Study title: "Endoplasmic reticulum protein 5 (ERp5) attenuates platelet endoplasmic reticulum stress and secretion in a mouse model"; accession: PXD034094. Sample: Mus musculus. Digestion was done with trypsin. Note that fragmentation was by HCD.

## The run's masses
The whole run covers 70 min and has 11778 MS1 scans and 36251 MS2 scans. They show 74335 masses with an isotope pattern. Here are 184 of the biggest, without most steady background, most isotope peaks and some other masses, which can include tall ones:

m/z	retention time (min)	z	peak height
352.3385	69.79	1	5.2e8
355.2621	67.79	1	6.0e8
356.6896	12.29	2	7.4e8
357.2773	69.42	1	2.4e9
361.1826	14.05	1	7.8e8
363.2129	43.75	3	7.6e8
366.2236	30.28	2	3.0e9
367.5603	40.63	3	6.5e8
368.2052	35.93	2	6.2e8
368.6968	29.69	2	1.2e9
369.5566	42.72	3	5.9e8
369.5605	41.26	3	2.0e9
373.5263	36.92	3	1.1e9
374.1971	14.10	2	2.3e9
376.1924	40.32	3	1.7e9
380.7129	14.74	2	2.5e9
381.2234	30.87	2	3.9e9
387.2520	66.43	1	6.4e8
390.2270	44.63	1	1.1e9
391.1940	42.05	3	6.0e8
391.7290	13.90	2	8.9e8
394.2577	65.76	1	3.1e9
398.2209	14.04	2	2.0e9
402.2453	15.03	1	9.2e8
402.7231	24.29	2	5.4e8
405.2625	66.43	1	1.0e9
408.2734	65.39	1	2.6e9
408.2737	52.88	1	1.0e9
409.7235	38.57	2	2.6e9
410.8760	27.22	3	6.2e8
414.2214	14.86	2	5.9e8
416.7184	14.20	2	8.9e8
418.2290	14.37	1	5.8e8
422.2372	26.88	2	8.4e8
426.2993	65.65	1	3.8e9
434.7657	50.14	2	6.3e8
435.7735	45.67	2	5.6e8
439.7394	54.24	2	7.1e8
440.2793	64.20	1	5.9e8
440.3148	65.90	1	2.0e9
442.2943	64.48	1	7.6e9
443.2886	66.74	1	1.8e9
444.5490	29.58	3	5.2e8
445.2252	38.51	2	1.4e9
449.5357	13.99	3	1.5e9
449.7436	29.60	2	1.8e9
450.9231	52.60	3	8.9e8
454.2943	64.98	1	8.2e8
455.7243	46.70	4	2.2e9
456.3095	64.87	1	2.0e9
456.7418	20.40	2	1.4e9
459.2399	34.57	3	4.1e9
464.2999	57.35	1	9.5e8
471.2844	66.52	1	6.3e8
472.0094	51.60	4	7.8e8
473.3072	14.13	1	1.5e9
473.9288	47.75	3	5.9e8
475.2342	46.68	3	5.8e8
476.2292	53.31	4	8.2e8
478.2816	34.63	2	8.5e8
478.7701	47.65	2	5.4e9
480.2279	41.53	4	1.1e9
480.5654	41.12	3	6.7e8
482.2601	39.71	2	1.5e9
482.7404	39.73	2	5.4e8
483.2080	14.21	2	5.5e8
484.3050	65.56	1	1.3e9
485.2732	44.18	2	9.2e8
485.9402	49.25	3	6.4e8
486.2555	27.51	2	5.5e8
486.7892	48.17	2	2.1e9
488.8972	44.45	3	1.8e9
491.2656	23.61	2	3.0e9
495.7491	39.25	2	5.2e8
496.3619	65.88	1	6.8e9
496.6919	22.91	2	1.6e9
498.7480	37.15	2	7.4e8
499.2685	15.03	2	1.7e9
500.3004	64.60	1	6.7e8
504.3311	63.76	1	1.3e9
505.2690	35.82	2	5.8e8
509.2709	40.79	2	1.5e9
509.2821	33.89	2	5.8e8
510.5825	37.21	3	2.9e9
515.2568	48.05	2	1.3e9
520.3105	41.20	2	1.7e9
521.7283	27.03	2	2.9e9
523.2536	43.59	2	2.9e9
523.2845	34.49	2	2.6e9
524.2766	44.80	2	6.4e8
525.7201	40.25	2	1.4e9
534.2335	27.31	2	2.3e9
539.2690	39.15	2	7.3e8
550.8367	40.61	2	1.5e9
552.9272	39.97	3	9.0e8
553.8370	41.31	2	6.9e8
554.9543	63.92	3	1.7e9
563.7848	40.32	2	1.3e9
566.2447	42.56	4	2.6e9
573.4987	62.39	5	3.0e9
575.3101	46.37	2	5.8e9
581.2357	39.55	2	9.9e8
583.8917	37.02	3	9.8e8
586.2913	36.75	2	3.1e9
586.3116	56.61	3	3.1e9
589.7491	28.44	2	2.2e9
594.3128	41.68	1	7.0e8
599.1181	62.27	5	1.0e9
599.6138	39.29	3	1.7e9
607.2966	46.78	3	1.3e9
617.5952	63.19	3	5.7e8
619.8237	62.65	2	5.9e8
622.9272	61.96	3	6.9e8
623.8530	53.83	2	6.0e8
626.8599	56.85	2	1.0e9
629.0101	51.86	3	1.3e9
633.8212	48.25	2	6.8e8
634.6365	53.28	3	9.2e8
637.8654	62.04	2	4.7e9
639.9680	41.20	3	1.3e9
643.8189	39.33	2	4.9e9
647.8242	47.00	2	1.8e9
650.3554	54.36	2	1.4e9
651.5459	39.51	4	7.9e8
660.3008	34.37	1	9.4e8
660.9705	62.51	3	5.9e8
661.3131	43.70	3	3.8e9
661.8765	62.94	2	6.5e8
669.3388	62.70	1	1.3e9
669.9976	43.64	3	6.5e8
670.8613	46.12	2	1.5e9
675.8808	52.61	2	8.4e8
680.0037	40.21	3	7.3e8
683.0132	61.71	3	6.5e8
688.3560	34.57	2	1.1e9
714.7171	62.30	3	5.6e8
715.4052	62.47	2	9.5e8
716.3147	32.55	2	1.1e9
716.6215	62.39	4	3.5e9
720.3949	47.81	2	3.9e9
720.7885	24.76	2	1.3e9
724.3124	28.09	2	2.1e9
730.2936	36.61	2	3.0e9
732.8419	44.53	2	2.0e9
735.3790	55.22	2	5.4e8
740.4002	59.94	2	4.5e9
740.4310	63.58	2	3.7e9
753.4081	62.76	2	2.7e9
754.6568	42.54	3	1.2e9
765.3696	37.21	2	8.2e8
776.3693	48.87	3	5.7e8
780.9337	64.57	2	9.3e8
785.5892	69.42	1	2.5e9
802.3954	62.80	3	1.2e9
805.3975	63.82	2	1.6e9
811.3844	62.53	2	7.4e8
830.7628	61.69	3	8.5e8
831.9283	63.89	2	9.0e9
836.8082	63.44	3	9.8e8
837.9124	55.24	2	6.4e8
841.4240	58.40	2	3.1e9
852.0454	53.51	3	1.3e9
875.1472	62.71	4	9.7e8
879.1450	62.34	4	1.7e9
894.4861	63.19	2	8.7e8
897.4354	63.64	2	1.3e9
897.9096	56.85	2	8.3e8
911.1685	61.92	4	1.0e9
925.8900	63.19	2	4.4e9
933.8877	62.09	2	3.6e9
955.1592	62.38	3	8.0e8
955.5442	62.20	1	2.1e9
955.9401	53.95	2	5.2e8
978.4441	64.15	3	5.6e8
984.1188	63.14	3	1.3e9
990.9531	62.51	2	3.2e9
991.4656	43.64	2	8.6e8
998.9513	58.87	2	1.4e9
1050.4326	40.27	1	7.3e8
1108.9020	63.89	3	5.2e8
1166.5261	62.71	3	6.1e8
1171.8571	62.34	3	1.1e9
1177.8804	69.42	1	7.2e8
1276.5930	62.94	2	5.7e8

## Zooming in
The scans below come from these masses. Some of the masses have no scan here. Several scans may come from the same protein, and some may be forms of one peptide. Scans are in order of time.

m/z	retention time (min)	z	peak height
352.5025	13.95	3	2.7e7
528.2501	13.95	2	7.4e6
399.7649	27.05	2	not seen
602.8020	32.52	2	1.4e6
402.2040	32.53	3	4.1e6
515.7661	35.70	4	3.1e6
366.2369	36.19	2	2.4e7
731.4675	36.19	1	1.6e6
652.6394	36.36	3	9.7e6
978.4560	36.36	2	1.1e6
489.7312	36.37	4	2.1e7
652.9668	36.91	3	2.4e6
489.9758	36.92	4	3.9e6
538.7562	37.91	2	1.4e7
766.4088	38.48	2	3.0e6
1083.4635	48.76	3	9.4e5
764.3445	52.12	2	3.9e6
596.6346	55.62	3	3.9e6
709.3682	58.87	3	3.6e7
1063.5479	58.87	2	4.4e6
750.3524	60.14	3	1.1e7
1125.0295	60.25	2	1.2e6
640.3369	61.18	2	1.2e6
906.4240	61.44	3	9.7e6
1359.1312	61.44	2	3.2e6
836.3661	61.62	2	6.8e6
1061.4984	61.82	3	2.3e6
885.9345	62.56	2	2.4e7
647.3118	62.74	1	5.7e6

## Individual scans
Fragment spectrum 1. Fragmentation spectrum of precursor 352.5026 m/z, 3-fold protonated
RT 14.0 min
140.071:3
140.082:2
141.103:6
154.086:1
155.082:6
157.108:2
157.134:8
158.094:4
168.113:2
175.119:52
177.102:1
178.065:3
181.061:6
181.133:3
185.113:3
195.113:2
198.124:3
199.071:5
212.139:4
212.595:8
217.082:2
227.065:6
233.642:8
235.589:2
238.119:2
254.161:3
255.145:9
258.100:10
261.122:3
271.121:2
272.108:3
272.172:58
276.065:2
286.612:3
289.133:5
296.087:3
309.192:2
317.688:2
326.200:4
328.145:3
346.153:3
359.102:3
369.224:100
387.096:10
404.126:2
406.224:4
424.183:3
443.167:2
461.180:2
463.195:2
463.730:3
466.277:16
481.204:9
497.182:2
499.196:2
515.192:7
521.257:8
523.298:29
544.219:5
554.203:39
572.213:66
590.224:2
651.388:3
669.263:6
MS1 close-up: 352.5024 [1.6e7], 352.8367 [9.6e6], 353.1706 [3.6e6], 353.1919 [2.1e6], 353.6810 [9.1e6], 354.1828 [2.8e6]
Labelled peaks:
y3	369.224
b5-H2O	572.213
y2	272.172
y1	175.119
y5	523.298
y4	466.277
b3-H2O	387.096
b4-H2O++	258.100
y2-NH3	255.145
y4++	233.642
b4-H2O	515.192
b2-H2O	227.065
internal GP	155.082
b6-H2O	669.263
internal C(cam)K	289.133
y6++	326.200
y1-NH3	158.094
y3++	185.113
b5-H2O++	286.612
internal C(cam)KG	346.153
y6	651.388
y2-H2O	254.161
y8++	463.730
b5	590.224
internal DC(cam)KG	461.180
internal PP	195.113
internal DC(cam)	276.065
a2	217.082
y6-NH3++	317.688
y1-H2O	157.108
Suggested sequence: EDC(cam)KGPPPR (high, 99%)
Protein: Complement factor H (Cfh, P06909)

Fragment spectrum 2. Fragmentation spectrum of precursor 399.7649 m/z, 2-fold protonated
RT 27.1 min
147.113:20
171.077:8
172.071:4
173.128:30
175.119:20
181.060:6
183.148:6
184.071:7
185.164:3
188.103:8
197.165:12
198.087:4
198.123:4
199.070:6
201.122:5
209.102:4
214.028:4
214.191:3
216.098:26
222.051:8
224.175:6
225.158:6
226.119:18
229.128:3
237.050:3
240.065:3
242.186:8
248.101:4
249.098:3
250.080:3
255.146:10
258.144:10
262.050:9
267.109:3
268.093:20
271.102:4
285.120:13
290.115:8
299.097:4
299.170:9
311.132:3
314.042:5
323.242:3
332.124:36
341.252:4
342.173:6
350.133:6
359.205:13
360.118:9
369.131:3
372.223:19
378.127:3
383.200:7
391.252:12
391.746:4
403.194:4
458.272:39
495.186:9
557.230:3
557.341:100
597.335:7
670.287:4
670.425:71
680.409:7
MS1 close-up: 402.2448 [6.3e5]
Labelled peaks:
y5	557.341
y6	670.425
y4	458.272
y1	175.119
y3	359.205
parent-NH3++	391.252
y2-NH3	255.146
b2	242.186
b2-NH3	225.158
b2-H2O	224.175
y3-NH3	342.173
b3	341.252
b3-H2O	323.242
a2	214.191
Suggested sequence: KLVVSPR (high, 98%)
Protein: Complement factor H (Cfh, P06909)

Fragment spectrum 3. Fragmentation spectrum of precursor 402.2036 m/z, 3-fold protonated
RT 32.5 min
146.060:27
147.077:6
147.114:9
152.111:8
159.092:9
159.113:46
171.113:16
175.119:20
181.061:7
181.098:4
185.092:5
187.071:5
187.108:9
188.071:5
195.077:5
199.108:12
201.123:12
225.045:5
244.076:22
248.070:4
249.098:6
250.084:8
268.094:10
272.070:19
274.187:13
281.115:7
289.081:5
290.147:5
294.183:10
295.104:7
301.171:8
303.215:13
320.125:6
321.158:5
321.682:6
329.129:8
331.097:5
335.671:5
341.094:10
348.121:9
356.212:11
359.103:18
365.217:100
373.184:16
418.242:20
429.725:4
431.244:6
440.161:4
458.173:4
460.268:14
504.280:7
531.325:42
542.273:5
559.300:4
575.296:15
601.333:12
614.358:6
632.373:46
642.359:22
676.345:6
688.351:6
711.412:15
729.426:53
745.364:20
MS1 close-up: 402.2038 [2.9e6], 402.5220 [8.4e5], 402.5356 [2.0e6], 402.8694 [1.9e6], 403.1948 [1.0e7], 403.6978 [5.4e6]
Labelled peaks:
y6++	365.217
y6	729.426
y5	632.373
internal SV-CO	159.113
y4	531.325
y3	418.242
b2-H2O	272.070
b3-H2O	359.103
internal PT-CO	171.113
y6-H2O	711.412
y2	303.215
internal PT	199.108
y6-H2O++	356.212
y1	147.114
internal SV	187.108
y2++	152.111
y5-H2O	614.358
internal PT-H2O	181.098
internal C(cam)S	248.070
b4-H2O	458.173
Suggested sequence: EC(cam)SVPTLDRK (high, 99%)
Protein: Complement factor H (Cfh, P06909)

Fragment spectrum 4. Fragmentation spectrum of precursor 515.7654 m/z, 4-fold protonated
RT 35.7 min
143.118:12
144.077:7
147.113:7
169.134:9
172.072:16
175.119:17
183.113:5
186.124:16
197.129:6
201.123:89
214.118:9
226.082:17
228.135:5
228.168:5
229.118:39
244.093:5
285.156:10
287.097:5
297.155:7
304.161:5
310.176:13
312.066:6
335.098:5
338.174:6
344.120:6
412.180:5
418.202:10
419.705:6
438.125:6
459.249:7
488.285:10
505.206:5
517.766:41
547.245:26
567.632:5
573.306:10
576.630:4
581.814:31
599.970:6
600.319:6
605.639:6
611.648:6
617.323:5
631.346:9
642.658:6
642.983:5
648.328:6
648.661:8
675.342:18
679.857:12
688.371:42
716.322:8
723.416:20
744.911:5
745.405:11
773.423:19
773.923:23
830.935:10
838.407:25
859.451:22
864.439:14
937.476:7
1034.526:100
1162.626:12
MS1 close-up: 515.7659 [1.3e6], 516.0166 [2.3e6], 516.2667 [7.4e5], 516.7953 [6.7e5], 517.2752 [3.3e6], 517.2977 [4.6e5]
Labelled peaks:
y8	1034.526
a2	201.123
y11++	688.371
y8++	517.766
b2	229.118
y9++	581.814
y4	547.245
y6	838.407
y13++ isotope	773.923
y15++	859.451
y13++	773.423
y5	675.342
y1	175.119
internal EN-H2O	226.082
internal NV-CO	186.124
internal NG	172.072
y11-NH3++	679.857
y9	1162.626
internal GIN	285.156
y3	418.202
internal KPVY	488.285
y14++	830.935
y15+++	573.306
y10++	631.346
internal PV-CO	169.134
internal NV	214.118
y11+++	459.249
y7	937.476
internal NG-CO	144.077
internal PV	197.129
internal NGDG	344.120
y5++	338.174
y6++	419.705
y12++	744.911
y2	304.161
internal NGD	287.097
internal IN	228.135
internal EN	244.093
Suggested sequence: VENGDGINVKPVYKENER (low, 50%); alternatively VENGDGLNVKPVYKENER (low, 50%)
Protein: Complement factor H (Cfh, P06909)

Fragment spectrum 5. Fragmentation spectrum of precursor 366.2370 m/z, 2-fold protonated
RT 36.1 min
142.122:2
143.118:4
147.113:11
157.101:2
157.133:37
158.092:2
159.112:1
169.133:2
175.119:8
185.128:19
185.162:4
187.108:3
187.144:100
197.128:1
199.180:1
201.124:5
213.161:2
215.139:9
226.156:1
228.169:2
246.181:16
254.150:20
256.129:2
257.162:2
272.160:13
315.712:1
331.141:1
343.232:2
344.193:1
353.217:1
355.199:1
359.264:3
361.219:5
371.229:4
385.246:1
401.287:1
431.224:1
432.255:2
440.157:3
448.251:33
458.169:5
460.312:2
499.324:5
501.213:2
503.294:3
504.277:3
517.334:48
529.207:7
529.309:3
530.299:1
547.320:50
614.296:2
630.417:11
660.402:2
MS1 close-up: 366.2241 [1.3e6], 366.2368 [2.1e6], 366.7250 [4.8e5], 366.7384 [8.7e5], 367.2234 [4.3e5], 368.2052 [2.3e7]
Labelled peaks:
a2	187.144
y5	517.334
b3-H2O	254.150
y2	246.181
b3	272.160
y1	147.113
y6	630.417
b2	215.139
y5-H2O	499.324
internal IV-CO	185.162
y3	359.264
y2-H2O	228.169
y4	460.312
internal IV	213.161
internal LGTI	385.246
b2-H2O	197.128
y6++	315.712
b4-H2O	355.199
Suggested sequence: TLGTIVK (fairly high, 95%)
Protein: Complement factor H (Cfh, P06909)
Further peaks fit a co-eluting peptide: ALVSSVR (2+), giving y1 175.119, b2 185.128, y3 361.219, b4 371.229, y4 448.251, y5 547.320, y6 660.402

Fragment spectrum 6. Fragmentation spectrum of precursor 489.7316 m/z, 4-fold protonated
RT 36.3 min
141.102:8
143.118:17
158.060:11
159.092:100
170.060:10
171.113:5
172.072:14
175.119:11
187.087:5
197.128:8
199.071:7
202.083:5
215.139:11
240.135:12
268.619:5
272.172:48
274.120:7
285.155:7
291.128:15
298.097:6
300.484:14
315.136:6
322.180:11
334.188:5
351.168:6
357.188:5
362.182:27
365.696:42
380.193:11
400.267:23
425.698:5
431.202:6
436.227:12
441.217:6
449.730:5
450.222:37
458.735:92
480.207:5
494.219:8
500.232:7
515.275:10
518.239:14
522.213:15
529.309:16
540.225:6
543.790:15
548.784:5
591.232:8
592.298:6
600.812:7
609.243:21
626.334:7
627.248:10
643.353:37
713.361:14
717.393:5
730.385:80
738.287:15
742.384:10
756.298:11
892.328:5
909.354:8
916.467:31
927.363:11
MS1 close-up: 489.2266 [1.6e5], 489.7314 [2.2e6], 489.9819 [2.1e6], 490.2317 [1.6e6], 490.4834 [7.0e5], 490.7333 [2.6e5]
Labelled peaks:
immonium W	159.092
y7++	458.735
y6	730.385
y2	272.172
y6++	365.696
y7-NH3++	450.222
y5	643.353
y7	916.467
b3-H2O	362.182
y3	400.267
b5-H2O	609.243
internal GL-CO	143.118
y4	529.309
y9++	543.790
b4-H2O	522.213
b6-H2O	738.287
y6-NH3	713.361
internal NG	172.072
y5++	322.180
a2	215.139
b3	380.193
b6	756.298
b8	927.363
y1	175.119
y8++	515.275
b8-H2O	909.354
y10++	600.812
internal WS	274.120
internal NGL	285.155
b4	540.225
internal HC(cam)	298.097
y10-NH3++	592.298
internal SN	202.083
y7-H2O++	449.730
internal GL	171.113
Suggested sequence: EIHC(cam)SENGLWSNEKPR (high, 99%)
Protein: Complement factor H (Cfh, P06909)

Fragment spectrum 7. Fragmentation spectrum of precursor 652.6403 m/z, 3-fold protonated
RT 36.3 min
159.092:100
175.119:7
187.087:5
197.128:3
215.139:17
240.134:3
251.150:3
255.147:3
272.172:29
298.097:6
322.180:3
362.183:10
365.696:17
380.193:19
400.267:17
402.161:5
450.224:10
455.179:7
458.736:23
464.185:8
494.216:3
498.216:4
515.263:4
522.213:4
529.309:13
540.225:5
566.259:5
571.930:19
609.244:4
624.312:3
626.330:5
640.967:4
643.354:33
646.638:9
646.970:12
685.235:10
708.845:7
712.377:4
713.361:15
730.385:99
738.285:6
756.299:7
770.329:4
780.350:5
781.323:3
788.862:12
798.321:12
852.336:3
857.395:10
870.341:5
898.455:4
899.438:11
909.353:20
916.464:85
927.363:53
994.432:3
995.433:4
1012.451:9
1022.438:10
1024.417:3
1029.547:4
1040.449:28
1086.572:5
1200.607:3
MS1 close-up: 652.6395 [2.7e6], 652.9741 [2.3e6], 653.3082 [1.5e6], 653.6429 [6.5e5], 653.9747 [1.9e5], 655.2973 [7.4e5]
The same neutral mass as scan 6, at another charge and at about the same time. The peaks in common include that scan's y3, y4, y5, y5++, y6, y6++, y7 and y7++.
Labelled peaks:
immonium W	159.092
y6	730.385
y7	916.464
b8	927.363
y5	643.354
y2	272.172
b9	1040.449
y7++	458.736
b8-H2O	909.353
y14+++	571.930
b3	380.193
y3	400.267
y6++	365.696
a2	215.139
y6-NH3	713.361
y4	529.309
parent-NH3+++	646.970
y13++	788.862
y7-NH3	899.438
y7-NH3++	450.224
y14++	857.395
b9-H2O	1022.438
b3-H2O	362.183
a9	1012.451
parent-H2O+++	646.638
b8++	464.185
b8-H2O++	455.179
b6	756.299
y1	175.119
y12++	708.845
b6-H2O	738.285
internal HC(cam)	298.097
y9	1086.572
b7	870.341
y5-NH3	626.330
b4	540.225
y13-NH3++	780.350
internal IHC(cam)S	498.216
y7-H2O	898.455
y8	1029.547
y6-H2O	712.377
b5-H2O	609.244
b4-H2O	522.213
y5++	322.180
b7-H2O	852.336
y2-NH3	255.147
y10	1200.607
internal IH	251.150
Suggested sequence: EIHC(cam)SENGLWSNEKPR (high, 99%)
Protein: Complement factor H (Cfh, P06909)

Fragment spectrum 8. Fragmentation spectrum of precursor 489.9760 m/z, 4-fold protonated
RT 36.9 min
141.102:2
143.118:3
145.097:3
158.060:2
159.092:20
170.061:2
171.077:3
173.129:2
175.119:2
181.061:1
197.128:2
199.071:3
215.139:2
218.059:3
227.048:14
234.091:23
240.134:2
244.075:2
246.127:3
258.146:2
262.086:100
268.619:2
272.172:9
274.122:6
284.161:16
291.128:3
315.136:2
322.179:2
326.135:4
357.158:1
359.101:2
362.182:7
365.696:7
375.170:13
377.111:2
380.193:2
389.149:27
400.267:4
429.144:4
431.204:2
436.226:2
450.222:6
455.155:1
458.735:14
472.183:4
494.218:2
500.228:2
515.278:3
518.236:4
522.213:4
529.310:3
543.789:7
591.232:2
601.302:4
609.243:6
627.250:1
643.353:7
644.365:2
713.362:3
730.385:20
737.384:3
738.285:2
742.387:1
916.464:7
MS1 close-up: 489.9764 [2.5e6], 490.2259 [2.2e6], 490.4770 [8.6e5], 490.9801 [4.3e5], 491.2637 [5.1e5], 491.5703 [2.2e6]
Against scan 7, the neutral mass is about 0.98 Da heavier. Shared peaks include scan 7's y3, y4, y5, y5++, y6, y6++, y7 and y7++.
Labelled peaks:
y6	730.385
immonium W	159.092
y7++	458.735
y2	272.172
y7	916.464
y6++	365.696
y5	643.353
y9++	543.789
b3-H2O	362.182
y7-NH3++	450.222
b5-H2O	609.243
y10++	601.302
y3	400.267
b4-H2O	522.213
y4	529.310
y8++	515.278
y6-NH3	713.362
b3	380.193
b6-H2O	738.285
a2	215.139
y1	175.119
internal C(cam)SE	377.111
y5++	322.179
internal C(cam)SE-H2O	359.101
b5	627.250
Suggested sequence: EIHC(cam)SEN(deam)GLWSNEKPR (high, 99%)
Protein: Complement factor H (Cfh, P06909)

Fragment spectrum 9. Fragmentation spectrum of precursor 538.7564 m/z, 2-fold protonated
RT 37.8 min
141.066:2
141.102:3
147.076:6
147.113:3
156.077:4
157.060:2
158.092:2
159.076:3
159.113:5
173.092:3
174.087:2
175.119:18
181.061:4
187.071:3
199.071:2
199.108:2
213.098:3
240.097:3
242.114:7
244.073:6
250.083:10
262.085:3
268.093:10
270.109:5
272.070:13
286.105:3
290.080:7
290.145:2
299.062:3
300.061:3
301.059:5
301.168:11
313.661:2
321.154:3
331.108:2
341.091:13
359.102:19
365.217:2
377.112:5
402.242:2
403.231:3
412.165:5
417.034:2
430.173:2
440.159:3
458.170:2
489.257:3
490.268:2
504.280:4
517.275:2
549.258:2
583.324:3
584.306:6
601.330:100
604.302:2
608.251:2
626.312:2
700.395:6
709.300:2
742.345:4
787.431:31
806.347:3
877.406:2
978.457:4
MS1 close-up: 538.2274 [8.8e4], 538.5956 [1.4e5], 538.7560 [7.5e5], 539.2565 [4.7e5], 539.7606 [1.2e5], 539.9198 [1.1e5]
Against scan 3, the neutral mass is about 128.09 Da lighter. Shifted by that mass: that scan's y2 to 175.119 (y1 here), y3 to 290.145 (y2 here), y4 to 403.231 (y3 here), y5 to 504.280 (y4 here), y6 to 601.330 (y5 here).
Labelled peaks:
y5	601.330
y7	787.431
b3-H2O	359.102
y1	175.119
b2-H2O	272.070
y5++	301.168
b2	290.080
y6	700.395
y5-NH3	584.306
b3	377.112
y4	504.280
y5-H2O	583.324
a2	262.085
y3	403.231
y2	290.145
internal PT	199.108
y1-NH3	158.092
b4-H2O	458.170
Suggested sequence: EC(cam)SVPTLDR (high, 99%)
Protein: Complement factor H (Cfh, P06909)

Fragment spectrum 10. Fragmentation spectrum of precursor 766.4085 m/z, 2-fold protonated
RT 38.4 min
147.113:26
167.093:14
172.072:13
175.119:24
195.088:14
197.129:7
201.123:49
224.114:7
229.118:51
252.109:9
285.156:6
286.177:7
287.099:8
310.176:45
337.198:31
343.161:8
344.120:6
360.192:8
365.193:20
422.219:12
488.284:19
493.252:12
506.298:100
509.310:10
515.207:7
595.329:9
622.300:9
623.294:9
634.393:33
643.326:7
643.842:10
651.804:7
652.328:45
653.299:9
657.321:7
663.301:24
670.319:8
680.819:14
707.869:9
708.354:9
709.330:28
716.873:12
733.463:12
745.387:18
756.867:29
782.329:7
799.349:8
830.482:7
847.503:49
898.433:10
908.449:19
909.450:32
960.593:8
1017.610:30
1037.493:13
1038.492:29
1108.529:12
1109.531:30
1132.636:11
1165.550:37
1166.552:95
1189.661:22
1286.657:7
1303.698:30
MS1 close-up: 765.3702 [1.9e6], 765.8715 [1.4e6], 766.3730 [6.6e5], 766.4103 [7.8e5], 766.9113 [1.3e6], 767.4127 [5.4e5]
Labelled peaks:
y4	506.298
b2	229.118
y7	847.503
a2	201.123
y2	310.176
y5	634.393
y9	1017.610
y12	1303.698
y1	147.113
y11	1189.661
internal NG	172.072
y6	733.463
y13++	716.873
y10	1132.636
b9	898.433
y12-NH3++	643.842
y9++	509.310
y11++	595.329
y13-NH3++	708.354
y13-H2O++	707.869
b3	343.161
y8	960.593
internal PVY	360.192
b8	799.349
internal NGD	287.099
b5	515.207
internal PV	197.129
y7-NH3	830.482
b8-NH3	782.329
internal GIN	285.156
internal NGDG	344.120
Suggested sequence: VENGDGINVKPVYK (low, 50%); alternatively VENGDGLNVKPVYK (low, 50%)
Protein: Complement factor H (Cfh, P06909)
Further peaks fit a co-eluting peptide: IGGHGAEYGAEALER (2+), giving y1 175.119, b4 365.193, y4 488.284, b6 493.252, y7 745.387, y8 908.449, y9 1037.493, y10 1108.529, y11 1165.550

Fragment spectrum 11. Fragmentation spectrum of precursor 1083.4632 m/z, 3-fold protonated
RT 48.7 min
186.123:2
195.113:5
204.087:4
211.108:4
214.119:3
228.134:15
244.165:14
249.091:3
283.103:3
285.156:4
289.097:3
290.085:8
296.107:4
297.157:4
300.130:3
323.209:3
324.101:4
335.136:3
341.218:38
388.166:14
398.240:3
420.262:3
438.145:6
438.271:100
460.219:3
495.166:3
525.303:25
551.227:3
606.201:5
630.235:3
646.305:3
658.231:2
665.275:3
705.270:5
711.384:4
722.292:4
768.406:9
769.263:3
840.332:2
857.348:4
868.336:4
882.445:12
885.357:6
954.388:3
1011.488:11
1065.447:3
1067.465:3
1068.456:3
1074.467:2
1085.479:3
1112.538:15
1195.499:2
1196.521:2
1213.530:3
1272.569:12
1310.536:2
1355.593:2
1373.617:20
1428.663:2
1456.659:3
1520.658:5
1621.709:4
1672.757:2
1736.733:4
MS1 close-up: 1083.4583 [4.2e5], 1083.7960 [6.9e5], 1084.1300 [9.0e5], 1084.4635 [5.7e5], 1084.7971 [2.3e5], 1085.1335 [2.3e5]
Labelled peaks:
y4	438.271
y3	341.218
y5	525.303
y12	1373.617
y10	1112.538
b2	228.134
y2	244.165
b3	388.166
y11	1272.569
y8	882.445
y9	1011.488
y7	768.406
internal C(cam)YN	438.145
b7	885.357
internal PP	195.113
b6-NH3	705.270
y13	1520.658
internal C(cam)Y-CO	296.107
y15	1736.733
b7-NH3	868.336
b2-NH3	211.108
y6	711.384
b6	722.292
y14	1621.709
internal C(cam)Y	324.101
b9-NH3	1068.456
y4-H2O	420.262
internal QNG	300.130
b5	665.275
internal TM(ox)	249.091
internal C(cam)YNG	495.166
b9	1085.479
b9-H2O	1067.465
internal YNG	335.136
b4	551.227
y3-H2O	323.209
internal QC(cam)	289.097
y13-CH4SO	1456.659
b10	1213.530
b11-NH3	1310.536
Suggested sequence: VQC(cam)YNGYSLQNGQDTM(ox)TC(cam)TENGWSPPPK (high, 99%)
Protein: Complement factor H (Cfh, P06909)

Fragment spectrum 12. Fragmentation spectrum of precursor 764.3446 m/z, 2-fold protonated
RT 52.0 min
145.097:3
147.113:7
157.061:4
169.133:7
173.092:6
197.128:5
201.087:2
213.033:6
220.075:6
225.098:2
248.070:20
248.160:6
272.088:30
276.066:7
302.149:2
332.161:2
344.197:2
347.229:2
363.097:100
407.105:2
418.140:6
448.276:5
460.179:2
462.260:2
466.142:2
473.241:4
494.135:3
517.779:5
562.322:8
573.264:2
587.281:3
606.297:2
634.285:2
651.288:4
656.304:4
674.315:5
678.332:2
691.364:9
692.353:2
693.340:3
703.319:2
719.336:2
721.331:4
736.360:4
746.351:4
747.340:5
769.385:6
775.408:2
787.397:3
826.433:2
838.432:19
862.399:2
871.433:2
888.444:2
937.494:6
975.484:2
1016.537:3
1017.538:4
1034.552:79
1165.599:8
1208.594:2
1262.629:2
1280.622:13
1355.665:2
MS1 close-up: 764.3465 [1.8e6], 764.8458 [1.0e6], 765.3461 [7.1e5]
Labelled peaks:
b3	363.097
y9	1034.552
b2	248.070
y7	838.432
y11	1280.622
y6	691.364
y10	1165.599
y5	562.322
internal C(cam)D	276.066
y1	147.113
internal PV-CO	169.133
y8	937.494
a2	220.075
y2	248.160
y9++	517.779
internal PVFENS	674.315
y4	448.276
internal PV	197.128
internal PVFE	473.241
y9-H2O isotope	1017.538
internal PVFEN	587.281
y9-H2O	1016.537
b4	494.135
internal C(cam)DM	407.105
internal PVF	344.197
a4	466.142
Suggested sequence: SC(cam)DMPVFENSITK (high, 99%)
Protein: Complement factor H (Cfh, P06909)

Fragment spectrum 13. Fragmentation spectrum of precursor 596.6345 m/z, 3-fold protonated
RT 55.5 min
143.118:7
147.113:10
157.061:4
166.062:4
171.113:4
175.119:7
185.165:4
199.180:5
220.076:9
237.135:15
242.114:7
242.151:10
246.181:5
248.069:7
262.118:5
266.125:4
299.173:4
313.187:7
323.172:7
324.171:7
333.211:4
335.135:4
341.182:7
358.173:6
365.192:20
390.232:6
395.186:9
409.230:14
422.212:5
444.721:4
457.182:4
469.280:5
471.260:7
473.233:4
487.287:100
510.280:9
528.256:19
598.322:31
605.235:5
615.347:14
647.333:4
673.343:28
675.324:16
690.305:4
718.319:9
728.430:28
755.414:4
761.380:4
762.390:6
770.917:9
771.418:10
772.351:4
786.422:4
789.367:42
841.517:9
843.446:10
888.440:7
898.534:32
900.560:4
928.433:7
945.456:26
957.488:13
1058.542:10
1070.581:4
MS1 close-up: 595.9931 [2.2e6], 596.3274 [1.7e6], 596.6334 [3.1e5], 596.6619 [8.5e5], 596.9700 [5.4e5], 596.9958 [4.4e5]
Labelled peaks:
y5	673.343
b8	945.456
y3	409.230
y8	957.488
y13++ isotope	771.418
y7	843.446
a2	220.076
y13++	770.917
b6	718.319
y4	510.280
y1	175.119
b8-NH3	928.433
b2	248.069
internal PPYI	471.260
internal PPY	358.173
y13-NH3++	762.390
b5	605.235
y9	1070.581
y6	786.422
Suggested sequence: C(cam)SPPYILNGIYTPHR (high, 99%)
Protein: Complement factor H (Cfh, P06909)
Further peaks fit a co-eluting peptide: VHQYFNVGLIQPGSVK (3+), giving y1 147.113, b2 237.135, y2 246.181, y3 333.211, b3 365.192, y4 390.232, y5 487.287, b4 528.256, y6 615.347, b5 675.324, y7 728.430, b6 789.367, y8 841.517, b7 888.440, y9 898.534, b9 1058.542

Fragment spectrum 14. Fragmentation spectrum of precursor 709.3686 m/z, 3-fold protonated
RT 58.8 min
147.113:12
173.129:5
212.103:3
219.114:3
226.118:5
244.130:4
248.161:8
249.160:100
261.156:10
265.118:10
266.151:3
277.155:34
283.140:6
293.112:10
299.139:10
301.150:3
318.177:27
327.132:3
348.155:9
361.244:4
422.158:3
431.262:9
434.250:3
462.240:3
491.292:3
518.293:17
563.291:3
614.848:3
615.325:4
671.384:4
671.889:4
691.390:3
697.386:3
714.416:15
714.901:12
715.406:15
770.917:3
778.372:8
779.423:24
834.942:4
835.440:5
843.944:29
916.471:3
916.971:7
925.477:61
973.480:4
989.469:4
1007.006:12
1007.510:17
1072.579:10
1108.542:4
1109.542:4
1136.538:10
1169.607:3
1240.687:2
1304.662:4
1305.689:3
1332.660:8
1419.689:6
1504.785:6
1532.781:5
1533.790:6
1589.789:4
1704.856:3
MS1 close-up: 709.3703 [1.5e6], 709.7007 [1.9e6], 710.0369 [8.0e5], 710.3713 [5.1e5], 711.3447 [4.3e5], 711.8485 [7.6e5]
Labelled peaks:
a2	249.160
y16++	925.477
b2	277.155
y15++	843.944
y3	318.177
y14++	779.423
y5	518.293
y17++ isotope	1007.510
y7	714.416
y13++ isotope	715.406
y13++	714.901
y1	147.113
y17++	1007.006
y2	261.156
y10	1072.579
internal YY-CO	299.139
internal YE	293.112
internal YE-CO	265.118
y4	431.262
y16-NH3++	916.971
y15-H2O++ isotope	835.440
y2-NH3	244.130
y12++ isotope	671.889
y15-H2O++	834.942
y12++	671.384
y11++	614.848
internal YY	327.132
internal YEE	422.158
y14-NH3++	770.917
y16-H2O++	916.471
y3-NH3	301.150
y7-NH3	697.386
internal PN	212.103
Suggested sequence: LYYEESLRPNFPVSIGNK (high, 99%)
Protein: Complement factor H (Cfh, P06909)

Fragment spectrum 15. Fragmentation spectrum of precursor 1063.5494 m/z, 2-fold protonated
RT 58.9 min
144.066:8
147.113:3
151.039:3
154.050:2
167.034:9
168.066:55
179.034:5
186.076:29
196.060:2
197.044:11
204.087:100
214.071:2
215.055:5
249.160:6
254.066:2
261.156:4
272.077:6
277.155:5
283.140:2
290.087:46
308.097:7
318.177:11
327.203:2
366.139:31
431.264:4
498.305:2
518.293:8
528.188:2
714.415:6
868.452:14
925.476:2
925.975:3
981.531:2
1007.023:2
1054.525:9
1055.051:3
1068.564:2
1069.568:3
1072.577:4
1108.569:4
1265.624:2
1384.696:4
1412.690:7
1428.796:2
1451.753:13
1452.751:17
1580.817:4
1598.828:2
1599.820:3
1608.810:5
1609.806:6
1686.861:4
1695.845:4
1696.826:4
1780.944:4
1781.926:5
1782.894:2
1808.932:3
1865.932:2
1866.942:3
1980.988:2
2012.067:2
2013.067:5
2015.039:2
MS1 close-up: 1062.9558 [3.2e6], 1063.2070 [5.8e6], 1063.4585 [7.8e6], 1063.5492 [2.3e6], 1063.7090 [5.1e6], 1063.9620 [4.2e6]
Same neutral mass as scan 14, in a different charge state and at about the same time. Shared peaks include that scan's y2, y3, y4, y5, y7, y10, y16++ and y17++.
Labelled peaks:
y3	318.177
b8	1054.525
y5	518.293
b11	1412.690
b13 isotope	1609.806
a2	249.160
y7	714.415
b13	1608.810
b2	277.155
y2	261.156
y10	1072.577
a13	1580.817
y15	1686.861
y4	431.264
a11	1384.696
b14	1695.845
b15	1808.932
b16 isotope	1866.942
y1	147.113
y16++ isotope	925.975
parent-NH3++	1055.051
b16	1865.932
y17++	1007.023
b10	1265.624
y16++	925.476
y13	1428.796
Suggested sequence: LYYEESLRPNFPVSIGNK (high, 99%)
Protein: Complement factor H (Cfh, P06909)

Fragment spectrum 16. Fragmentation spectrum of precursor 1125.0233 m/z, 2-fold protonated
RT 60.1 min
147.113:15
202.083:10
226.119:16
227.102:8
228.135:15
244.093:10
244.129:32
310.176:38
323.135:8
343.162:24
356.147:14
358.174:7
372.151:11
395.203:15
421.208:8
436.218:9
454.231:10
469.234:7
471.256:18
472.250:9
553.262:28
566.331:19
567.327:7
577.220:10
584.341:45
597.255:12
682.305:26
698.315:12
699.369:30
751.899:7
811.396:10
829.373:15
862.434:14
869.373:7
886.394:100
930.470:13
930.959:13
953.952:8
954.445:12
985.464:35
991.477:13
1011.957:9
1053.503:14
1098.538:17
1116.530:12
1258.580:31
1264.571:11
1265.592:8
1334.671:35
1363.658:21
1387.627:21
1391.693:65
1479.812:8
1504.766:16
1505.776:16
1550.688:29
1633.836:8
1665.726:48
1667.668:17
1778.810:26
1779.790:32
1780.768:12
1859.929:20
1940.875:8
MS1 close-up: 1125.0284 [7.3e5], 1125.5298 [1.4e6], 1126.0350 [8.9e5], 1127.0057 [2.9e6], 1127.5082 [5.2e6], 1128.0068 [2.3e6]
Labelled peaks:
y7	886.394
y13	1665.726
b5	584.341
y2	310.176
y8	985.464
internal DK	244.129
y10	1258.580
b6	699.369
y12	1550.688
y4	553.262
y14	1778.810
y5	682.305
b3	343.162
y11	1387.627
b11	1363.658
b5-H2O	566.331
b4	471.256
y1	147.113
b2	228.135
y6	829.373
b7	862.434
b8	991.477
internal EN	244.093
b4-NH3	454.231
y3-H2O	421.208
y15++	953.952
y7-NH3	869.373
internal NDK	358.174
Suggested sequence: LNDKLDYEC(cam)LVGFENEYK (high, 99%)
Protein: Complement factor H (Cfh, P06909)

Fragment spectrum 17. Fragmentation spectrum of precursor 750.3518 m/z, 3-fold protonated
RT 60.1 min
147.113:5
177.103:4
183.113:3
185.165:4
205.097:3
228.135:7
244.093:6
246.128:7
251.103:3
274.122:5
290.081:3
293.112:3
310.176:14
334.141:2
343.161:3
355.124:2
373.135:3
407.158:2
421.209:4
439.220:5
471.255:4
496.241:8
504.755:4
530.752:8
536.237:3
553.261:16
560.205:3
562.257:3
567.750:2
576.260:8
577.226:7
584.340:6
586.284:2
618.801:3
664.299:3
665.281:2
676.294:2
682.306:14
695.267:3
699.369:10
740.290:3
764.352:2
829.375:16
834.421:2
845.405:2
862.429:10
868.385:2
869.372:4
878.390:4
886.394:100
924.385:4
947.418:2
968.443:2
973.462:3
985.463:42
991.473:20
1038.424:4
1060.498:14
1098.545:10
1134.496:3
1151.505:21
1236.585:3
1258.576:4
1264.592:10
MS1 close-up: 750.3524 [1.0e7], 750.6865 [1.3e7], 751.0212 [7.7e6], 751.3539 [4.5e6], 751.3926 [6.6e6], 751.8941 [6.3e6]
The same neutral mass as scan 16, at another charge and at about the same time. Recurring here: that scan's y1, y2, y4, y5, y6, y7, y8 and y10.
Labelled peaks:
y7	886.394
y8	985.463
b9	1151.505
b8	991.473
y6	829.375
y4	553.261
y2	310.176
y5	682.306
y9	1098.545
b7	862.429
b10	1264.592
b6	699.369
b8++	496.241
b9++	576.260
internal C(cam)L-CO	246.128
b2	228.135
b5	584.340
internal EN	244.093
y1	147.113
y3	439.220
internal C(cam)L	274.122
y3-H2O	421.209
b4	471.255
y10	1258.576
y7-NH3	869.372
internal GF-CO	177.103
internal YE	293.112
y4-NH3	536.237
internal EC(cam)	290.081
y5-H2O	664.299
b8-H2O	973.462
b3	343.161
internal GF	205.097
internal ENE	373.135
internal NEY	407.158
y8-NH3	968.443
internal ENE-H2O	355.124
b7-NH3	845.405
y7-H2O	868.385
internal GFE	334.141
y5-NH3	665.281
Suggested sequence: LNDKLDYEC(cam)LVGFENEYK (high, 99%)
Protein: Complement factor H (Cfh, P06909)

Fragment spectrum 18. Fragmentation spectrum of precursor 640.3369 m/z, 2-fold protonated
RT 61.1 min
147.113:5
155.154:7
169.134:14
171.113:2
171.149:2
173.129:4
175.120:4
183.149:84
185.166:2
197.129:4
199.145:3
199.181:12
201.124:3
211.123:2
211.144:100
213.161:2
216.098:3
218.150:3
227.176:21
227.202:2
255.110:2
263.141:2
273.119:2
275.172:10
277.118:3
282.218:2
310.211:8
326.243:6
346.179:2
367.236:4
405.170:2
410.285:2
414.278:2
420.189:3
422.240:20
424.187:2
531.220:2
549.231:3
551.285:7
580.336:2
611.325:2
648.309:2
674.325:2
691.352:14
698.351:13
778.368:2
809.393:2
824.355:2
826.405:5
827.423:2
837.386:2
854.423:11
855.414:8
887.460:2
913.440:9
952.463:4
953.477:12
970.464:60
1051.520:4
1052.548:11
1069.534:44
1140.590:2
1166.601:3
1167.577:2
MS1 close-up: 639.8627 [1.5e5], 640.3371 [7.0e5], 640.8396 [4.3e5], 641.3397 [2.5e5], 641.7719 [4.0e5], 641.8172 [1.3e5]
Labelled peaks:
b2	211.144
a2	183.149
y9	970.464
y10	1069.534
y4	422.240
y6	698.351
y3	275.172
y8	913.440
b3	310.211
y5	551.285
y1	147.113
y7	826.405
y10-H2O	1051.520
b4	367.236
y2-NH3	201.124
internal SQ	216.098
internal GSQF	420.189
internal FE	277.118
y2	218.150
a3	282.218
internal GSQ	273.119
internal GSQ-H2O	255.110
internal AV	171.113
internal FEF	424.187
Suggested sequence: (+26)-LAVGSQFEFGAK (medium, 65%)
Protein: Complement factor H (Cfh, P06909), if the peptide is right

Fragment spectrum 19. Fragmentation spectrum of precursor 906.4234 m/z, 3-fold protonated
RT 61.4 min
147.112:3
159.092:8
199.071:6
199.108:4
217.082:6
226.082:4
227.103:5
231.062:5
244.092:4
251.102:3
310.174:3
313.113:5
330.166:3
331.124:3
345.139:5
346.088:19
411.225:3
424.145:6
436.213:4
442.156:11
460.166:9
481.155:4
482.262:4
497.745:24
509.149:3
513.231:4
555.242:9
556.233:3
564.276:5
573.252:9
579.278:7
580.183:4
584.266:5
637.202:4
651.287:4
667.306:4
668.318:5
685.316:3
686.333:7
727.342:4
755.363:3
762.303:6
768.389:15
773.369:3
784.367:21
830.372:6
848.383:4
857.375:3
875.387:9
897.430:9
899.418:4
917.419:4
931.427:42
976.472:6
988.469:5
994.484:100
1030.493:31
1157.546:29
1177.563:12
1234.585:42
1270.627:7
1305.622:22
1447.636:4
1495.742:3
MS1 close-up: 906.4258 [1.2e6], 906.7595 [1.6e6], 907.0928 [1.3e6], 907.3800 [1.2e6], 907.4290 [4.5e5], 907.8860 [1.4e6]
Labelled peaks:
y9	994.484
y10	1157.546
y9++	497.745
y7	768.389
b4-H2O	442.156
b4	460.166
y8	897.430
b5	573.252
b5-H2O	555.242
immonium W	159.092
b6	686.333
y11	1270.627
y10++	579.278
y9-H2O	976.472
internal SE	217.082
internal SE-H2O	199.071
b6-H2O	668.318
internal PE	227.103
b3-H2O	313.113
internal PEGTQA	584.266
internal SEQ	345.139
b2-H2O	226.082
y4	482.262
b2	244.092
b9-H2O	899.418
internal PE-CO	199.108
b9	917.419
b13	1447.636
internal PEGTQ	513.231
b7	773.369
y2	310.174
y3	411.225
b7-H2O	755.363
b3	331.124
internal SEI	330.166
y1	147.112
Suggested sequence: ENSEILSGSWSEQLYPEGTQATYK (high, 99%)
Protein: Complement factor H (Cfh, P06909)
Further peaks fit a co-eluting peptide: DDDYAGFVFGYQSSSR (2+), giving b2 231.062, b3 346.088, y4 436.213, b4 509.149, y5 564.276, y8 931.427, y9 1030.493, y10 1177.563, y11 1234.585, y12 1305.622

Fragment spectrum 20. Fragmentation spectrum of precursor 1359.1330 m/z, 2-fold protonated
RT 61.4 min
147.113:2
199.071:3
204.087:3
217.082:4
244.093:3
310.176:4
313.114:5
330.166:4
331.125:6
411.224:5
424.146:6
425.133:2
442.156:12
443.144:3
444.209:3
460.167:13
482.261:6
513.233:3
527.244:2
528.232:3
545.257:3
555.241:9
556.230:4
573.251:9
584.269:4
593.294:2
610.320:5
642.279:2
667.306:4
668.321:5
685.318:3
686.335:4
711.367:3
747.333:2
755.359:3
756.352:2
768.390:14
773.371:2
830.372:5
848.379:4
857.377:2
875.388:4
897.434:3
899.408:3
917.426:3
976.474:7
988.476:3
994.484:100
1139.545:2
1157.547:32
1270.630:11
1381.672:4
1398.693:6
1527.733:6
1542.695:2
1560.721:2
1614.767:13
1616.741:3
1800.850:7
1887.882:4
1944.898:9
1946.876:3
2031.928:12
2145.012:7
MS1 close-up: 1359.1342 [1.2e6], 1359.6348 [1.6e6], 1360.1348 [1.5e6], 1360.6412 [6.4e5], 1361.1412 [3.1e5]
Same neutral mass as scan 19, in a different charge state and at about the same time. Shared peaks include scan 19's y2, y3, y4, y7, y8, y9, y10 and y11.
Labelled peaks:
y9	994.484
y10	1157.547
y7	768.390
b4	460.167
y14	1614.767
y18	2031.928
b4-H2O	442.156
y11	1270.630
y17	1944.898
b5	573.251
b5-H2O	555.241
y15	1800.850
y9-H2O	976.474
y19	2145.012
y4	482.261
y13	1527.733
y12	1398.693
b3	331.125
y3	411.224
b6-H2O	668.321
y5	610.320
b3-H2O	313.114
internal SEI	330.166
y2	310.176
b6	686.335
y16	1887.882
b5-NH3	556.230
y12-NH3	1381.672
internal SE	217.082
internal PEGTQA	584.269
internal NSEI	444.209
a5	545.257
b4-NH3	443.144
internal SE-H2O	199.071
b9-H2O	899.408
b2	244.093
b7-H2O	755.359
y6	711.367
internal PEGTQ	513.233
y8	897.434
b9	917.426
y1	147.113
b7	773.371
y10-H2O	1139.545
b14	1560.721
b14-H2O	1542.695
y5-NH3	593.294
Suggested sequence: ENSEILSGSWSEQLYPEGTQATYK (high, 99%)
Protein: Complement factor H (Cfh, P06909)

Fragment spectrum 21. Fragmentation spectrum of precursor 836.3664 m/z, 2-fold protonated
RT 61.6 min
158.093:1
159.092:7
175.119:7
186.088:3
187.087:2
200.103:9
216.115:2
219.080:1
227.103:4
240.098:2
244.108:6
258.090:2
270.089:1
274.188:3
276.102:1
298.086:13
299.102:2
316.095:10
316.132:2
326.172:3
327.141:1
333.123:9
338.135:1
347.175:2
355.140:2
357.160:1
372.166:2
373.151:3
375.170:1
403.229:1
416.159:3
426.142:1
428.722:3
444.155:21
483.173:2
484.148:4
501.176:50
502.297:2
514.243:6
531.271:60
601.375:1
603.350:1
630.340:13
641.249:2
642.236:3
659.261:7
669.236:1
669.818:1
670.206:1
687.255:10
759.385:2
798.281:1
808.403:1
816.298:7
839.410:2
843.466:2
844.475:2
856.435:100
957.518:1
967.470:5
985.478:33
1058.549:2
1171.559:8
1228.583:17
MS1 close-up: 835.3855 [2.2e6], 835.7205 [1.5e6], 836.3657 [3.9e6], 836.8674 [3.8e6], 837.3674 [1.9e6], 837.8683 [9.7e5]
Labelled peaks:
y7	856.435
y4	531.271
b5	501.176
y8	985.478
b4	444.155
y10	1228.583
y5	630.340
b6	687.255
b3	333.123
y9	1171.559
y1	175.119
a6	659.261
immonium W	159.092
b7	816.298
y4-NH3	514.243
internal GW	244.108
y8-H2O	967.470
b5-NH3	484.148
internal EP	227.103
y7++	428.722
internal GWE	373.151
y2	274.188
internal PEV	326.172
a4	416.159
internal Q(-nh3)GW	355.140
y6	759.385
y7-NH3	839.410
internal WE	316.132
internal PC(cam)	258.090
internal GW-CO	216.115
internal AQ(-nh3)G	240.098
internal VPC(cam)	357.160
y1-NH3	158.093
b4-H2O	426.142
b7-H2O	798.281
Suggested sequence: C(cam)TAQ(-nh3)GWEPEVPC(cam)VR (low, 55%)
Protein: Complement factor H (Cfh, P06909), if the peptide is right

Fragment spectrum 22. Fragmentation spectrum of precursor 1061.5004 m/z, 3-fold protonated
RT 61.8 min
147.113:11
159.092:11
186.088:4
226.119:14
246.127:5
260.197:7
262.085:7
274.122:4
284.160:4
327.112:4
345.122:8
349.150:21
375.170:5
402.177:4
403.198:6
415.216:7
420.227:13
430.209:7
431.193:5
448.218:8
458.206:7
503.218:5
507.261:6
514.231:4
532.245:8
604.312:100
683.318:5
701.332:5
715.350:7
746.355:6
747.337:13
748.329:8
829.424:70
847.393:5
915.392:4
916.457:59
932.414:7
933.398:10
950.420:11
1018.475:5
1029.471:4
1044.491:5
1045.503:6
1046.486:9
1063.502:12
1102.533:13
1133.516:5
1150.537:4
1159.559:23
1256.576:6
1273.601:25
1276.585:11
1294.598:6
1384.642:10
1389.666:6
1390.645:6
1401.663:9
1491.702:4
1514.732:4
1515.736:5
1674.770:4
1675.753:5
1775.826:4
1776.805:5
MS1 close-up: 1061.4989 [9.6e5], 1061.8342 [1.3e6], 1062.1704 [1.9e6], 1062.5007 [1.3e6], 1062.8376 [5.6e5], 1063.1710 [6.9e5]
Labelled peaks:
y5	604.312
y7	829.424
y8	916.457
y11	1273.601
y10	1159.559
b3	349.150
internal PQ	226.119
y3	420.227
y9	1102.533
b7-NH3	747.337
b10	1063.502
y1	147.113
b9	950.420
immonium W	159.092
b13-H2O	1276.585
y12-NH3	1384.642
b9-NH3	933.398
b10-NH3	1046.486
y12	1401.663
internal PSC(cam)	345.122
b5-NH3	532.245
b4	448.218
b4-H2O	430.209
internal TC(cam)	262.085
internal PSC(cam)I	458.206
b9-H2O	932.414
y7++	415.216
y2	260.197
y6-NH3	715.350
b13	1294.598
y3-NH3	403.198
b14-NH3	1390.645
y4	507.261
b10-H2O	1045.503
b14-H2O	1389.666
y11-NH3	1256.576
internal C(cam)L-CO	246.127
b11-NH3	1133.516
internal ITC(cam)	375.170
y12++	701.332
b4-NH3	431.193
y13 isotope	1515.736
internal PQPSC(cam)I	683.318
b15-NH3	1491.702
b2	186.088
y15	1775.826
internal C(cam)L	274.122
y13	1514.732
y14	1674.770
internal PSC(cam)-H2O	327.112
b11	1150.537
Suggested sequence: QGYVTNTGEISGSITC(cam)LQNGWSPQPSC(cam)IK (high, 99%)
Protein: Complement factor H (Cfh, P06909)

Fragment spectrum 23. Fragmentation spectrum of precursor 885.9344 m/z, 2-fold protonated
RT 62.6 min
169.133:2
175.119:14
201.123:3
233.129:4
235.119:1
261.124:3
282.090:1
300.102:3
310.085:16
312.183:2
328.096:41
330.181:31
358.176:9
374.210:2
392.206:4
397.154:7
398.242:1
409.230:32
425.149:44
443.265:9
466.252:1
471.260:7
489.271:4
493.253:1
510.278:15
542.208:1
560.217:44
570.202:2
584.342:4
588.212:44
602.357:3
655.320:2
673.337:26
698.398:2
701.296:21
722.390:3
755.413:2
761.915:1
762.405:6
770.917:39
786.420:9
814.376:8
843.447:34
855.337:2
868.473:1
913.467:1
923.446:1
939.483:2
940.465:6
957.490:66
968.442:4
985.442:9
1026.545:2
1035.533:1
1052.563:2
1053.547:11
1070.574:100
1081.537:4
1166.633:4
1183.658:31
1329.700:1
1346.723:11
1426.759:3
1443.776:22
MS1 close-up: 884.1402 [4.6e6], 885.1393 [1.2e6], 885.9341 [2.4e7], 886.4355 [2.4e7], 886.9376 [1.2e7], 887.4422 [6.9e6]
Against scan 13, this peptide measures about 17.03 Da lighter. Shared peaks include that scan's y3, y4, y5, y6, y7, y8, y9 and y13++. Shifted by that mass: scan 13's b5 to 588.212, b6 to 701.296.
Labelled peaks:
y9	1070.574
y8	957.490
a5	560.217
b5	588.212
b4	425.149
b3	328.096
y13++	770.917
y7	843.447
y3	409.230
y10	1183.658
y5	673.337
y12	1443.776
b6	701.296
b3-H2O	310.085
y4	510.278
y1	175.119
y11	1346.723
y9-NH3	1053.547
b9	985.442
internal PPY	358.176
y6	786.420
b7	814.376
internal PPYI	471.260
a4	397.154
y8-NH3	940.465
y13-NH3++	762.405
y3-NH3	392.206
internal PY-CO	233.129
internal PPYIL	584.342
y10-NH3	1166.633
y12++	722.390
y12-NH3	1426.759
a3	300.102
internal PY	261.124
internal PYI	374.210
y9-H2O	1052.563
b5-H2O	570.202
y8-H2O	939.483
y13-H2O++	761.915
internal PH	235.119
y11-NH3	1329.700
internal ILNG	398.242
y4-NH3	493.253
Suggested sequence: C(pyrocam)SPPYILNGIYTPHR (medium, 75%)
Protein: Complement factor H (Cfh, P06909), if the peptide is right

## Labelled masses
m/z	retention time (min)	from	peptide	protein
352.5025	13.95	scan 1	EDC(cam)KGPPPR	Cfh
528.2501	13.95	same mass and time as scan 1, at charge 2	EDC(cam)KGPPPR	Cfh
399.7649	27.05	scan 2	KLVVSPR	Cfh
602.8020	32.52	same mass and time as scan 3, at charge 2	EC(cam)SVPTLDRK	Cfh
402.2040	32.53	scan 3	EC(cam)SVPTLDRK	Cfh
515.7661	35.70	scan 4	VENGDGINVKPVYKENER (I or L uncertain)	Cfh
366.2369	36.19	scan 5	TLGTIVK	Cfh
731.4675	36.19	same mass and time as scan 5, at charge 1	TLGTIVK	Cfh
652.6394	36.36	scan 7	EIHC(cam)SENGLWSNEKPR	Cfh
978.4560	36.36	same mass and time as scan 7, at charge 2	EIHC(cam)SENGLWSNEKPR	Cfh
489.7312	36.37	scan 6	EIHC(cam)SENGLWSNEKPR	Cfh
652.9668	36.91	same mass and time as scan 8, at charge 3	EIHC(cam)SEN(deam)GLWSNEKPR	Cfh
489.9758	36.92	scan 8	EIHC(cam)SEN(deam)GLWSNEKPR	Cfh
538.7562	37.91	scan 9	EC(cam)SVPTLDR	Cfh
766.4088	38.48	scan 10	VENGDGINVKPVYK (I or L uncertain)	Cfh
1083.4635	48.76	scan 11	VQC(cam)YNGYSLQNGQDTM(ox)TC(cam)TENGWSPPPK	Cfh
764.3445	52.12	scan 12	SC(cam)DMPVFENSITK	Cfh
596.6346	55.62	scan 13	C(cam)SPPYILNGIYTPHR	Cfh
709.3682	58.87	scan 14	LYYEESLRPNFPVSIGNK	Cfh
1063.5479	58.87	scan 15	LYYEESLRPNFPVSIGNK	Cfh
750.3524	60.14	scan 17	LNDKLDYEC(cam)LVGFENEYK	Cfh
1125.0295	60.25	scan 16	LNDKLDYEC(cam)LVGFENEYK	Cfh
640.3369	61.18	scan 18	(+26)-LAVGSQFEFGAK (uncertain)	Cfh, if the peptide is right
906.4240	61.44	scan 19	ENSEILSGSWSEQLYPEGTQATYK	Cfh
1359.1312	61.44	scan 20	ENSEILSGSWSEQLYPEGTQATYK	Cfh
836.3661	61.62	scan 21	C(cam)TAQ(-nh3)GWEPEVPC(cam)VR (uncertain)	Cfh, if the peptide is right
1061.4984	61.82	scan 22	QGYVTNTGEISGSITC(cam)LQNGWSPQPSC(cam)IK	Cfh
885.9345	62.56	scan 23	C(pyrocam)SPPYILNGIYTPHR (uncertain)	Cfh, if the peptide is right
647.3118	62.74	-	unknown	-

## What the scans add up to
- Scans 1, 2, 3, 4, 5, 6, 7, 8, 9, 10, 11, 12, 13, 14, 15, 16, 17, 19, 20 and 22: 15 peptides of Complement factor H (Cfh, P06909). These scans cover residues 19-51, 58-64, 189-204, 215-232, 267-281, 335-352, 414-441, 479-520, 528-545 and 568-583 of its 1234 residues. Scans 18, 21 and 23 may belong here too.